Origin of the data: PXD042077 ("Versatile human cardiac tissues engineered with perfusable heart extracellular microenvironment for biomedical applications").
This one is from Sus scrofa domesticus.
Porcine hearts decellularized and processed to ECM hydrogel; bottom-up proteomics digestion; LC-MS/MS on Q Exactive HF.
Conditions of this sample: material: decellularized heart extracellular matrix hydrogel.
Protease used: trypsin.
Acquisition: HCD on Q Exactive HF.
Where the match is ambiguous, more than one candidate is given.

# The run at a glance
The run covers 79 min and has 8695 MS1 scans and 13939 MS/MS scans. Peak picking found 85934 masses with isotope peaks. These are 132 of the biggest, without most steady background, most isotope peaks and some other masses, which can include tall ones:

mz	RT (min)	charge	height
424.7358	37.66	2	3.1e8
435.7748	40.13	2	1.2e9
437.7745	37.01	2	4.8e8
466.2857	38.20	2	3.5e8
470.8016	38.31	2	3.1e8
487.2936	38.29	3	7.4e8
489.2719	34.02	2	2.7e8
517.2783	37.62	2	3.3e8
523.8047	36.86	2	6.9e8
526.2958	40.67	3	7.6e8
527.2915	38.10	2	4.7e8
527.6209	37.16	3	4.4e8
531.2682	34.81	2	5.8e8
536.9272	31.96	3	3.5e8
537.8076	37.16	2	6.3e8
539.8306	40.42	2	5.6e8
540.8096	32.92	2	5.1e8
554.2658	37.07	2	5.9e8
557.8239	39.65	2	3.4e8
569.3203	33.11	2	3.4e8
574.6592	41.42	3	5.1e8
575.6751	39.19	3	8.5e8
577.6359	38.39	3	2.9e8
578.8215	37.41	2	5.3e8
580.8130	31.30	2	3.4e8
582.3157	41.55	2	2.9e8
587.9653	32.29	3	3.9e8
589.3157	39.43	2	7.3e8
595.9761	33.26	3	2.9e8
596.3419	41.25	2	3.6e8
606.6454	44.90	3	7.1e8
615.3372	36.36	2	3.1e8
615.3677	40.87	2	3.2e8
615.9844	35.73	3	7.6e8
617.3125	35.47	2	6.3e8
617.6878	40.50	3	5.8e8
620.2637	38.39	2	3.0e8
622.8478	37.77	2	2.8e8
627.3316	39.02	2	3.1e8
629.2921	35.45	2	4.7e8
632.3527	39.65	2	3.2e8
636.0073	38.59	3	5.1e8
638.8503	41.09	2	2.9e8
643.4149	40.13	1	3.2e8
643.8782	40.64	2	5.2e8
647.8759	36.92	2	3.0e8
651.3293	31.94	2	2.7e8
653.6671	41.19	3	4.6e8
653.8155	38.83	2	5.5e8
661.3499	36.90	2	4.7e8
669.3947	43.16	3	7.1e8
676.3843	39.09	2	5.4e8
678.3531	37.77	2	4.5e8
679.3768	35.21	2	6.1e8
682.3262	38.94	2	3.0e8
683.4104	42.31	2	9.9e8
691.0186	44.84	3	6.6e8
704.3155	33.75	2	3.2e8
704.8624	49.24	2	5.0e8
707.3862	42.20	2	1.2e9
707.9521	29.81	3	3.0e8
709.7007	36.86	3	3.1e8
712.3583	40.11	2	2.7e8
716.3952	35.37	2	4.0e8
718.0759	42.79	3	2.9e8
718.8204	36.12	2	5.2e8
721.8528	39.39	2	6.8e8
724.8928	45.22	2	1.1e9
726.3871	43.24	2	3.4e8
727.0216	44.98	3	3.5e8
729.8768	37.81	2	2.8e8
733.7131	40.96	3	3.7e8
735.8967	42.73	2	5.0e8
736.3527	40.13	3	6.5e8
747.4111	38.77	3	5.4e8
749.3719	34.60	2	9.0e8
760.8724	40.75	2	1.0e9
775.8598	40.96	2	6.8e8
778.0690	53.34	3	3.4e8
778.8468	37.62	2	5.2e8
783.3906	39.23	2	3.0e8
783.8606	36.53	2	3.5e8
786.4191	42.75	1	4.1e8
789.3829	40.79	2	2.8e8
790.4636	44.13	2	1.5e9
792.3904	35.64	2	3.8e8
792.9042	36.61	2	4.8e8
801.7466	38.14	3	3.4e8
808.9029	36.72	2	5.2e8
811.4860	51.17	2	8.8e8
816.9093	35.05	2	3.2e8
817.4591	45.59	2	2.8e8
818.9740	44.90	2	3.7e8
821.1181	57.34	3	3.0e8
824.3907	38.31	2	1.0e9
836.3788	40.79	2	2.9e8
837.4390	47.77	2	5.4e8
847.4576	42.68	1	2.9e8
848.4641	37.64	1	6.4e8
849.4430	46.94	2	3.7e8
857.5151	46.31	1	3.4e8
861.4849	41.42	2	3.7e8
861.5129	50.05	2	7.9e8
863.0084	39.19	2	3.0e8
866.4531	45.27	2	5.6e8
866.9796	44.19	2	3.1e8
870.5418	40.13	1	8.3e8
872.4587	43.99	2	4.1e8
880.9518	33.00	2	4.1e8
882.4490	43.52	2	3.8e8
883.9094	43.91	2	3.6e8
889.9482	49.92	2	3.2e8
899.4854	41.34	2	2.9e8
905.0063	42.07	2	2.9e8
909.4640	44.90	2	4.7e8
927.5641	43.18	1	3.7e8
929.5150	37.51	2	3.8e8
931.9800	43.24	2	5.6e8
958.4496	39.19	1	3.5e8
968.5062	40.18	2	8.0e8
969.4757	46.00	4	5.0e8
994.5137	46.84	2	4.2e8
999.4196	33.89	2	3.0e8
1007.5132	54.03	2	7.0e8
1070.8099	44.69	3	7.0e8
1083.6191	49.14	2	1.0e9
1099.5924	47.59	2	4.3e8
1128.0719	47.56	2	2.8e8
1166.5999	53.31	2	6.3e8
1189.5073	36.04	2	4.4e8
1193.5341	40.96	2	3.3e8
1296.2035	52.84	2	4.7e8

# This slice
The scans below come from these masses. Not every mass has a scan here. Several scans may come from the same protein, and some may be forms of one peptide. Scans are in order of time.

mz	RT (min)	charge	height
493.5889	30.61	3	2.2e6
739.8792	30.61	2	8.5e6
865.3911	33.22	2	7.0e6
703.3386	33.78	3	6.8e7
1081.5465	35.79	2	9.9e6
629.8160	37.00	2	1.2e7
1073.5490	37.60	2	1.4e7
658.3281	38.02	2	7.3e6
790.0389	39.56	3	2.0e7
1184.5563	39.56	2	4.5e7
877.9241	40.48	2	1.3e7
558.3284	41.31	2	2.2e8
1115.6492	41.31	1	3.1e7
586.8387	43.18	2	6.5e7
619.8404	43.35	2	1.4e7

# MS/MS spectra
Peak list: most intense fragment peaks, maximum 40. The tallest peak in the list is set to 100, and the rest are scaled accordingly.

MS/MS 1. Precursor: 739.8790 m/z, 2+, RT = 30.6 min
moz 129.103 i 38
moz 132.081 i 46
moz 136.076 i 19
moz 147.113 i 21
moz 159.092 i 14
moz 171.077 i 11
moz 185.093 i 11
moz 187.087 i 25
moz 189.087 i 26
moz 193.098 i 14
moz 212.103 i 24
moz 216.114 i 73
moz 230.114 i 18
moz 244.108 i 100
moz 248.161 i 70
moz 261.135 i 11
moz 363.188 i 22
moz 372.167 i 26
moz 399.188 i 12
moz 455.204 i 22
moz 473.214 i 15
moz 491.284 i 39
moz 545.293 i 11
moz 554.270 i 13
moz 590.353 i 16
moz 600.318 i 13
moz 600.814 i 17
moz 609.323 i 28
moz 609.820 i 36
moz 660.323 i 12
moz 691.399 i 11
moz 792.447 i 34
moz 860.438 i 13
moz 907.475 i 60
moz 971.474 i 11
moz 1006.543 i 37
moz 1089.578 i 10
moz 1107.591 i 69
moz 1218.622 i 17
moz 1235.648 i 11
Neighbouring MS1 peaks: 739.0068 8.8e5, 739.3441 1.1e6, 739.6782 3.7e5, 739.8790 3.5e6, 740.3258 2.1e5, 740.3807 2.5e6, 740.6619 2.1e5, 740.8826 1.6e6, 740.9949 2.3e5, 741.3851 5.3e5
Proposed sequence: GWQTVDTTVKDTK (0.99)
Peaks accounted for: 244.108: b(2); 216.114: a(2); 248.161: y(2); 1107.591: y(10); 907.475: y(8); 491.284: y(4); 129.103: y(1)-H2O; 1006.543: y(9); 609.820: y(11)-NH3++; 792.447: y(7); 609.323: y(11)-H2O++; 372.167: b(3); 212.103: internal QT-H2O; 363.188: y(3); 455.204: b(4)-H2O; 147.113: y(1); 230.114: internal QT; 1218.622: y(11)-NH3; 590.353: y(5); 473.214: b(4); 159.092: imm. W; 554.270: b(5)-H2O; 1235.648: y(11); 545.293: y(10)-H2O++; 691.399: y(6); 1089.578: y(10)-H2O

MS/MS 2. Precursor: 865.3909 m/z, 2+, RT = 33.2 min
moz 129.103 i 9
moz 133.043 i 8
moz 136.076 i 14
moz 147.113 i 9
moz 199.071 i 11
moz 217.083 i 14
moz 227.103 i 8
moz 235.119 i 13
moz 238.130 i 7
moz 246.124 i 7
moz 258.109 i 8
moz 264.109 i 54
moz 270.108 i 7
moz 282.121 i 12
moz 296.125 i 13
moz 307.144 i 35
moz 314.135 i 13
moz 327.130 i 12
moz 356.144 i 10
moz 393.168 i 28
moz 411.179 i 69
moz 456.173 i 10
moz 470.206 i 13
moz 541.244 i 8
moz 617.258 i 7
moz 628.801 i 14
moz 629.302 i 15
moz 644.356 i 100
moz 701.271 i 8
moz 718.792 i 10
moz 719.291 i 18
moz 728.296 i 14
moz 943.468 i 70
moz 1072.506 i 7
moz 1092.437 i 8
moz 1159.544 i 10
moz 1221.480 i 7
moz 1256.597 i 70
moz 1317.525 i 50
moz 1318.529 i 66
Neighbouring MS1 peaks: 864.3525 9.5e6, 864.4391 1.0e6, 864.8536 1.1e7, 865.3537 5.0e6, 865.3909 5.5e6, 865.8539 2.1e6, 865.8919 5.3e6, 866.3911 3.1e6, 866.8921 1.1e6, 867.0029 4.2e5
Proposed sequence: AGESEPSEPSDPVLC(+57.02)R (0.90)
Peaks accounted for: 644.356: y(5); 943.468: y(8); 1256.597: y(11); 629.302: y(11)++ M+1; 628.801: y(11)++; 296.125: internal SEP-H2O; 314.135: internal SEP; 327.130: b(4)-H2O; 456.173: b(5)-H2O; 1159.544: y(10); 133.043: imm. C(cam); 258.109: b(3); 1072.506: y(9)
Apparently also in the isolation window: SWHPEEFNC(+57.02)AYC(+57.02)K (2+, m/z 864.35): 147.113: y(1); 307.144: y(2); 411.179: b(3); 470.206: y(3); 541.244: y(4); 701.271: y(5); 1317.525: y(10)

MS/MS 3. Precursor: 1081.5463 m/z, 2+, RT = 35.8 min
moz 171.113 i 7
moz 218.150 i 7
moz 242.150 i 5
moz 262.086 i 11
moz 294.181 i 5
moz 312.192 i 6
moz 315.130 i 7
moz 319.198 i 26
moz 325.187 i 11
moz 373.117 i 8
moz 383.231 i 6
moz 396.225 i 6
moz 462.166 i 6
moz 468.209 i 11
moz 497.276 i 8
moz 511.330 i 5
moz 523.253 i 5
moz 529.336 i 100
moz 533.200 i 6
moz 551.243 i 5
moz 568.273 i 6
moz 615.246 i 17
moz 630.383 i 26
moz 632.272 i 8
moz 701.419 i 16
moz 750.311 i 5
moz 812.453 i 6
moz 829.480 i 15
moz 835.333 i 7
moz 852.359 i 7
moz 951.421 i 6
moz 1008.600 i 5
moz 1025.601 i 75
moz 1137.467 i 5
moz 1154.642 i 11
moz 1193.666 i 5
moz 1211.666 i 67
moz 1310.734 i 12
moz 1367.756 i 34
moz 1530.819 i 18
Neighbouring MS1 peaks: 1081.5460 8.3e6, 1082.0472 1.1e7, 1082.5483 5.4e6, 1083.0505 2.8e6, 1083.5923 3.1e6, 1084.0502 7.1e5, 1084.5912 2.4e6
Proposed sequence: VAAENM(+15.99)YGVGEPVQATPITAK (0.99)
Peaks accounted for: 529.336: y(5); 1025.601: y(10); 1211.666: y(12); 1367.756: y(14); 630.383: y(6); 319.198: y(3); 1530.819: y(15); 615.246: b(6)-NH3; 701.419: y(7); 829.480: y(8); 1310.734: y(13); 468.209: b(5)-NH3; 325.187: internal PVQ; 262.086: internal NM(+15.99); 1154.642: y(11); 632.272: b(6); 497.276: internal PVQAT; 835.333: b(8)-NH3; 218.150: y(2); 315.130: internal AEN; 171.113: b(2); 852.359: b(8); 812.453: y(8)-NH3; 312.192: internal TPI; 462.166: internal AENM(+15.99); 951.421: b(9); 568.273: b(6)-CH4SO; 396.225: internal PVQA; 383.231: internal ATPI; 1193.666: y(12)-H2O; 242.150: b(3); 511.330: y(5)-H2O; 294.181: internal TPI-H2O

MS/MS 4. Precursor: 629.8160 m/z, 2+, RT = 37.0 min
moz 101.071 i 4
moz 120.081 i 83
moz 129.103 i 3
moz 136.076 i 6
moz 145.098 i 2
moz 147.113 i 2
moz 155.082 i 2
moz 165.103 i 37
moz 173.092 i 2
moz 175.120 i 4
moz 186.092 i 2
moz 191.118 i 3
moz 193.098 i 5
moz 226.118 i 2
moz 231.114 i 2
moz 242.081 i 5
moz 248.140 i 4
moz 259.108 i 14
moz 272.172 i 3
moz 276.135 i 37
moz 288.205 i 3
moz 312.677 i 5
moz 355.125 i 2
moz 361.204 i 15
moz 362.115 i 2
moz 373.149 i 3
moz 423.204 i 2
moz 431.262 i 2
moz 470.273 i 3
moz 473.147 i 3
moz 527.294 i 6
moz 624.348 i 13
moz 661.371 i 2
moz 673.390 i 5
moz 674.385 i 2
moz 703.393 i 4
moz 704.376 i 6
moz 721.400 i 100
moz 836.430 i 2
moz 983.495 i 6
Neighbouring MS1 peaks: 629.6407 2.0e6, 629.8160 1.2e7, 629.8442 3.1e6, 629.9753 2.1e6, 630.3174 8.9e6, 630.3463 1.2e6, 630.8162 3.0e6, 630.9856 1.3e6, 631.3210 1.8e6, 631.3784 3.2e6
Proposed sequence: FQFDPPGPPTR (0.99)
Peaks accounted for: 721.400: y(7); 120.081: imm. F; 276.135: b(2); 361.204: y(7)++; 259.108: b(2)-NH3; 624.348: y(6); 527.294: y(5); 704.376: y(7)-NH3; 983.495: y(9); 312.677: y(6)++; 101.071: imm. Q; 175.120: y(1); 248.140: a(2); 703.393: y(7)-H2O; 470.273: y(4); 155.082: internal PG; 836.430: y(8); 423.204: b(3)

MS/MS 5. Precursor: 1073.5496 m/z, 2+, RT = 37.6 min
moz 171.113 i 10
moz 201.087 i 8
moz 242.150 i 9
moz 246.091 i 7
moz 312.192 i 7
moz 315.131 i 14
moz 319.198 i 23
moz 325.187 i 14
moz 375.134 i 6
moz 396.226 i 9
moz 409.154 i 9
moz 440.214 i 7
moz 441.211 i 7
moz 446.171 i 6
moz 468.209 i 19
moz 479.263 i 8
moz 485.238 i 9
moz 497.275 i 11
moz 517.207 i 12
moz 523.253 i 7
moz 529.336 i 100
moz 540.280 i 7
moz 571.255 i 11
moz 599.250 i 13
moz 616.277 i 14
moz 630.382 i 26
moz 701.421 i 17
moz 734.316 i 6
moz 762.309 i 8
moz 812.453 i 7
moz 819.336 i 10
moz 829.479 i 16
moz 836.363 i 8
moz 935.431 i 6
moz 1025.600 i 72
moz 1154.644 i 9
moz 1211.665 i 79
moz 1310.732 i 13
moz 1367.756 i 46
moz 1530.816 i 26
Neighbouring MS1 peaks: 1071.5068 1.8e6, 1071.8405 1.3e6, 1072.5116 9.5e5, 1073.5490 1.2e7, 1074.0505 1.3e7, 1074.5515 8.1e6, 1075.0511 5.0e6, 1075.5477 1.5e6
Against scan 3, this peptide measures about 15.99 Da lighter. The peaks in common include that scan's y(7), y(8), y(10), y(11), y(12), y(13), y(14) and y(15). Moved by the same mass: that scan's b(6) to 616.277, b(8) to 836.363, b(9) to 935.431.
Proposed sequence: VAAENMYGVGEPVQATPITAK (0.99)
Peaks accounted for: 529.336: y(5); 1211.665: y(12); 1025.600: y(10); 1367.756: y(14); 630.382: y(6); 1530.816: y(15); 319.198: y(3); 468.209: b(5)-NH3; 701.421: y(7); 829.479: y(8); 325.187: internal PVQ; 315.131: internal AEN; 616.277: b(6); 599.250: b(6)-NH3; 1310.732: y(13); 497.275: internal PVQAT; 819.336: b(8)-NH3; 171.113: b(2); 396.226: internal PVQA; 1154.644: y(11); 242.150: b(3); 409.154: internal NMY; 485.238: b(5); 836.363: b(8); 201.087: internal AE; 762.309: b(7)-NH3; 246.091: internal NM; 312.192: internal TPI; 812.453: y(8)-NH3; 375.134: internal ENM; 446.171: internal AENM; 935.431: b(9)

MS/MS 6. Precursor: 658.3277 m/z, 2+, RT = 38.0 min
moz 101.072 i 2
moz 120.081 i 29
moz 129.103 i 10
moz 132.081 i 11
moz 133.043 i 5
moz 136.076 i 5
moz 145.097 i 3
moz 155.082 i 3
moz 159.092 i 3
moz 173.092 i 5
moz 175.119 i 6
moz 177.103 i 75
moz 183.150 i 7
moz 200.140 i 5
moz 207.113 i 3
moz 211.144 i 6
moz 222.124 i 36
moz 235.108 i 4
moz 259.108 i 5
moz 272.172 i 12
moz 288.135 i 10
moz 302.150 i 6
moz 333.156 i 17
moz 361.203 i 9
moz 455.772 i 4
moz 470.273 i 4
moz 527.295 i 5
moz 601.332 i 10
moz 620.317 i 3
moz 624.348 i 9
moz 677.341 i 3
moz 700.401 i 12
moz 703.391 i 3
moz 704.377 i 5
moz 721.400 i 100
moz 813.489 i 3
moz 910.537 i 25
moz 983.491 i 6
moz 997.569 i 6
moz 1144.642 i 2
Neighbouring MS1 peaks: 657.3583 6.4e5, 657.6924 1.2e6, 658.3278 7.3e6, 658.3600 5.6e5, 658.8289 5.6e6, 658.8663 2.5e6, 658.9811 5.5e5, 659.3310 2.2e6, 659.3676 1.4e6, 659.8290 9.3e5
Compared with scan 4, this peptide measures about 57.02 Da heavier. Shared peaks include scan 4's y(1), y(4), y(5), y(6), y(7), y(7)++ and y(9). Moved by the same mass: scan 4's b(2) to 333.156.
Proposed sequence: (+57.02)-FQFDPPGPPTR (0.75)
Peaks accounted for: 721.400: y(7); 177.103: a(1); 120.081: imm. F; 333.156: b(2); 624.348: y(6); 361.203: y(7)++; 983.491: y(9); 175.119: y(1); 527.295: y(5); 704.377: y(7)-NH3; 470.273: y(4); 703.391: y(7)-H2O; 155.082: internal PG; 101.072: imm. Q

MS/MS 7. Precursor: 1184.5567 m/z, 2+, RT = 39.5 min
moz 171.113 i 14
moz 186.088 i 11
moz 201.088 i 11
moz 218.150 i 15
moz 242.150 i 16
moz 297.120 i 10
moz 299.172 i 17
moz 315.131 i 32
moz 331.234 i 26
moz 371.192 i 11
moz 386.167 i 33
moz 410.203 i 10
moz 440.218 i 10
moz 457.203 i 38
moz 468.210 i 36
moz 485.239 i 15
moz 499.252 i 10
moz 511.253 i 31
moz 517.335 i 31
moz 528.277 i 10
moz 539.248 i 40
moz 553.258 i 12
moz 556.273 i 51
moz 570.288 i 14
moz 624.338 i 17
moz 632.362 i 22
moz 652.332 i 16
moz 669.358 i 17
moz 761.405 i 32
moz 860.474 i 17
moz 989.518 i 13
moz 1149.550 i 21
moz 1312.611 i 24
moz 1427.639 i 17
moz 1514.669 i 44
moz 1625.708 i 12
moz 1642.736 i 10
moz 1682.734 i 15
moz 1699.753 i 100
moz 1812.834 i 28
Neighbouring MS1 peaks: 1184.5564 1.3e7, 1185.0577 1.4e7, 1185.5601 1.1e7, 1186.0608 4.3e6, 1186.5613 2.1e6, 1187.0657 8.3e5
Proposed sequence: VAAENAIGQSDYC(+57.02)EVEDSVLAK (0.99)
Peaks accounted for: 1699.753: y(15); 556.273: b(6); 1514.669: y(13); 539.248: b(6)-NH3; 468.210: b(5)-NH3; 386.167: internal AAEN; 315.131: internal AEN; 761.405: y(7); 517.335: y(5); 1812.834: y(16); 331.234: y(3); 1312.611: y(11); 632.362: y(6); 1149.550: y(10); 860.474: y(8); 1427.639: y(12); 299.172: internal NAI; 669.358: b(7); 652.332: b(7)-NH3; 242.150: b(3); 218.150: y(2); 1682.734: y(15)-NH3; 485.239: b(5); 171.113: b(2); 989.518: y(9); 1625.708: y(14)-NH3; 186.088: internal NA; 201.088: internal AE; 371.192: b(4); 1642.736: y(14); 528.277: a(6); 297.120: internal AEN-H2O

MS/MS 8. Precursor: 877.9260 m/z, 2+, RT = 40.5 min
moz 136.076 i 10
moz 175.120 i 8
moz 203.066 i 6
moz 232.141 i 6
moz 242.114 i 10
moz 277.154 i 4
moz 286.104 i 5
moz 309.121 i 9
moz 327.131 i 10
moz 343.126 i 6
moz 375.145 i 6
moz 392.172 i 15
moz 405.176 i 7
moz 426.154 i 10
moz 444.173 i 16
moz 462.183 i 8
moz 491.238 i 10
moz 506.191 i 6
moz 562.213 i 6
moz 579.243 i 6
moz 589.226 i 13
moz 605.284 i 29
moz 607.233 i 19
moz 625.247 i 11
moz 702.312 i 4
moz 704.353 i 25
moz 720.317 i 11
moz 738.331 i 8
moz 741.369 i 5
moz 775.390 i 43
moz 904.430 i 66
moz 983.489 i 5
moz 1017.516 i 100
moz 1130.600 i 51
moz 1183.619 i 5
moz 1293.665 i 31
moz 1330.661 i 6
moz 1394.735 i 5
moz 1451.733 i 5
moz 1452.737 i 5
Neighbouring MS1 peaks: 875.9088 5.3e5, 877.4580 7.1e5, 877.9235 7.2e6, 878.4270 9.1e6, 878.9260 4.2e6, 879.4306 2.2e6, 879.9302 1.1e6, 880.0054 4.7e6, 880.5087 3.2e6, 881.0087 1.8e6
Proposed sequence: SDTGTYIIEAVNVC(+57.02)GR (0.99)
Peaks accounted for: 1017.516: y(9); 904.430: y(8); 1130.600: y(10); 775.390: y(7); 1293.665: y(11); 605.284: y(5); 704.353: y(6); 607.233: b(6)-H2O; 444.173: b(5)-H2O; 392.172: y(3); 625.247: b(6); 720.317: b(7)-H2O; 136.076: imm. Y; 491.238: y(4); 738.331: b(7); 462.183: b(5); 175.120: y(1); 375.145: y(3)-NH3; 232.141: y(2); 343.126: b(4)-H2O; 203.066: b(2); 286.104: b(3)-H2O; 1452.737: y(13) M+1; 1451.733: y(13); 277.154: internal YI

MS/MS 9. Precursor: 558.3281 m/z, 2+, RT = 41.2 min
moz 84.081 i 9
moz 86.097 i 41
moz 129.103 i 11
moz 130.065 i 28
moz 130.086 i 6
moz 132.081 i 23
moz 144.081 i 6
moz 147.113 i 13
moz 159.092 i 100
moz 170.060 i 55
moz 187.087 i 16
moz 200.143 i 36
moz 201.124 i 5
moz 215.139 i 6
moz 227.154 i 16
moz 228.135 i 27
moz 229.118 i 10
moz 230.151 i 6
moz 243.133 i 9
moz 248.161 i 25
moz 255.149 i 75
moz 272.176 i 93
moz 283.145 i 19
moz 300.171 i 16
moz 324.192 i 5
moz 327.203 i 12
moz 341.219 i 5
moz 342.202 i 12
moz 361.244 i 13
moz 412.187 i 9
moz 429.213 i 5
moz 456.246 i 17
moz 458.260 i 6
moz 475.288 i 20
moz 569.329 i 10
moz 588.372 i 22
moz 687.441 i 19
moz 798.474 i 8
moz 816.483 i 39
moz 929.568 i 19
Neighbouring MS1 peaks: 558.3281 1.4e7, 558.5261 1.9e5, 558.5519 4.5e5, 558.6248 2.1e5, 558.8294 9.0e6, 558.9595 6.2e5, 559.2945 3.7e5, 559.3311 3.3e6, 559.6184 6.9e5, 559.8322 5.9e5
Proposed sequence: WLEVINITK (0.99)
Peaks accounted for: 159.092: imm. W; 272.176: a(2); 86.097: imm. L/I; 816.483: y(7); 228.135: internal IN; 248.161: y(2); 588.372: y(5); 475.288: y(4); 687.441: y(6); 929.568: y(8); 456.246: internal EVIN; 300.171: b(2); 147.113: y(1); 361.244: y(3); 327.203: internal VIN; 342.202: internal LEV; 129.103: y(1)-H2O; 229.118: internal EV; 243.133: internal LE; 84.081: imm. K-NH3; 798.474: y(7)-H2O; 458.260: y(4)-NH3; 130.086: y(1)-NH3; 215.139: internal IT; 230.151: y(2)-H2O; 341.219: internal INI; 324.192: internal LEV-H2O; 201.124: internal EV-CO; 429.213: b(3)

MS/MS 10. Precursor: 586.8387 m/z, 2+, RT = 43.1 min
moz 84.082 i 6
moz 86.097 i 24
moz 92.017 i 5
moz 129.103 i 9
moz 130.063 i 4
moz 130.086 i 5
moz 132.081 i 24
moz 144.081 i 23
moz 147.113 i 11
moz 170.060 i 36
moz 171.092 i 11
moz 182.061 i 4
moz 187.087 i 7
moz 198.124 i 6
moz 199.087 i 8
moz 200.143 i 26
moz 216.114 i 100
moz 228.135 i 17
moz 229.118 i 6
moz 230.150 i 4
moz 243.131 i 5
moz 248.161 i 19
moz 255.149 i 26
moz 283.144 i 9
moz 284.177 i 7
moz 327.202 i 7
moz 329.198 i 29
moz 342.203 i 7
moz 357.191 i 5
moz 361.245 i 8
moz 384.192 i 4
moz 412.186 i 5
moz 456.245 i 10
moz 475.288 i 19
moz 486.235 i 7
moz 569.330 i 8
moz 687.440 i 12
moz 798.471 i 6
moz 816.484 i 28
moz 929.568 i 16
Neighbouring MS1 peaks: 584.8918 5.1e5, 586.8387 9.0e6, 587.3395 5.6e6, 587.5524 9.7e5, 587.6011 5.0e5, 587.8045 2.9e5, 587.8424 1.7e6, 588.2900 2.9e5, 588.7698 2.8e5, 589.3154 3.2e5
Compared with scan 9, this peptide measures about 57.02 Da heavier. The peaks in common include scan 9's y(1), y(2), y(3), y(4), y(6), y(7) and y(8). Shifted by that mass: that scan's b(2) to 357.191, b(3) to 486.235.
Proposed sequence: (+57.02)-WLEVINITK (0.75)
Peaks accounted for: 216.114: a(1); 329.198: a(2); 816.484: y(7); 86.097: imm. L/I; 248.161: y(2); 475.288: y(4); 228.135: internal IN; 929.568: y(8); 687.440: y(6); 147.113: y(1); 456.245: internal EVIN; 129.103: y(1)-H2O; 361.245: y(3); 342.203: internal LEV; 327.202: internal VIN; 486.235: b(3); 84.082: imm. K-NH3; 798.471: y(7)-H2O; 229.118: internal EV; 357.191: b(2); 130.086: y(1)-NH3; 230.150: y(2)-H2O

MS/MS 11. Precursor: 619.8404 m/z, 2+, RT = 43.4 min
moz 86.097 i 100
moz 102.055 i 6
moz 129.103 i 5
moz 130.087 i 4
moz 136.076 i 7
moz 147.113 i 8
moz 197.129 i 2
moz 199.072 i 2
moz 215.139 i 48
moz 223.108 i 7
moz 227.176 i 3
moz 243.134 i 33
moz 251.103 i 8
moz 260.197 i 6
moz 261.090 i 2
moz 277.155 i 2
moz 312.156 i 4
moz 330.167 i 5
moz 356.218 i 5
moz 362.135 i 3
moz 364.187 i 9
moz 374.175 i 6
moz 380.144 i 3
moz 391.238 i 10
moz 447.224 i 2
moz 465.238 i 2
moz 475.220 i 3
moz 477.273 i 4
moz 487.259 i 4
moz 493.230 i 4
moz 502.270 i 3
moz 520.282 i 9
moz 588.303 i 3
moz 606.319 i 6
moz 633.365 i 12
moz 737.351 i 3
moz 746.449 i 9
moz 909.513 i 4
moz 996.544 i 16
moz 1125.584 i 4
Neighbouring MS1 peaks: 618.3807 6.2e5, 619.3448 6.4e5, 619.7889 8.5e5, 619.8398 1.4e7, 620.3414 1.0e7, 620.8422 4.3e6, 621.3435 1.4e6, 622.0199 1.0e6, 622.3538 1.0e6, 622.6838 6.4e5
Proposed sequence: IESYIIEMLK (0.99)
Peaks accounted for: 86.097: imm. L/I; 215.139: a(2); 243.134: b(2); 996.544: y(8); 633.365: y(5); 391.238: y(3); 520.282: y(4); 746.449: y(6); 364.187: internal SYI; 147.113: y(1); 251.103: internal SY; 223.108: internal SY-CO; 136.076: imm. Y; 374.175: internal IEM; 606.319: b(5); 260.197: y(2); 102.055: imm. E; 129.103: y(1)-H2O; 330.167: b(3); 356.218: internal IIE; 493.230: b(4); 1125.584: y(9); 312.156: b(3)-H2O; 130.087: y(1)-NH3; 909.513: y(7); 487.259: internal IIEM; 477.273: internal SYII; 588.303: b(5)-H2O; 475.220: b(4)-H2O; 502.270: y(4)-H2O; 362.135: internal ESY-H2O; 380.144: internal ESY; 227.176: internal II; 261.090: internal EM; 277.155: internal YI; 465.238: a(4)

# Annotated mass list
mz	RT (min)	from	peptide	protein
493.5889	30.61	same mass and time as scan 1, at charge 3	GWQTVDTTVKDTK	Titin (A0A8D0P1X1)
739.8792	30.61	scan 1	GWQTVDTTVKDTK	Titin (A0A8D0P1X1)
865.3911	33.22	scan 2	AGESEPSEPSDPVLC(+57.02)R	Titin (A0A8D0P1X1)
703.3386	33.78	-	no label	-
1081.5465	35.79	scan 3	VAAENM(+15.99)YGVGEPVQATPITAK	Titin (A0A8D0P1X1)
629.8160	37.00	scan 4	FQFDPPGPPTR	Titin (A0A8D0P1X1)
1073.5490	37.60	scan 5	VAAENMYGVGEPVQATPITAK	Titin (A0A8D0P1X1)
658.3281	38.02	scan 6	(+57.02)-FQFDPPGPPTR (uncertain)	Titin (A0A8D0P1X1), if the peptide is right
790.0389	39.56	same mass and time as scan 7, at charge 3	VAAENAIGQSDYC(+57.02)EVEDSVLAK	Titin (A0A8D0P1X1)
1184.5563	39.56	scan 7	VAAENAIGQSDYC(+57.02)EVEDSVLAK	Titin (A0A8D0P1X1)
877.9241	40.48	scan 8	SDTGTYIIEAVNVC(+57.02)GR	Titin (A0A8D0P1X1)
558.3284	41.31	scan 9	WLEVINITK	Titin (A0A8D0P1X1)
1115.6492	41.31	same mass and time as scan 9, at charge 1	WLEVINITK	Titin (A0A8D0P1X1)
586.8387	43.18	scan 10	(+57.02)-WLEVINITK (uncertain)	Titin (A0A8D0P1X1), if the peptide is right
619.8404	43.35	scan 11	IESYIIEMLK	Titin (A0A8D0P1X1)

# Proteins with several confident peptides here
- Scans 1, 2, 3, 4, 5, 7, 8, 9 and 11: 8 peptides of Titin (A0A8D0P1X1). These scans cover residues 7364-7379, 7465-7496, 7623-7632, 7671-7686, 7697-7705, 7737-7749 and 7765-7786 of its 27034 residues. Scans 6 and 10 may belong here too.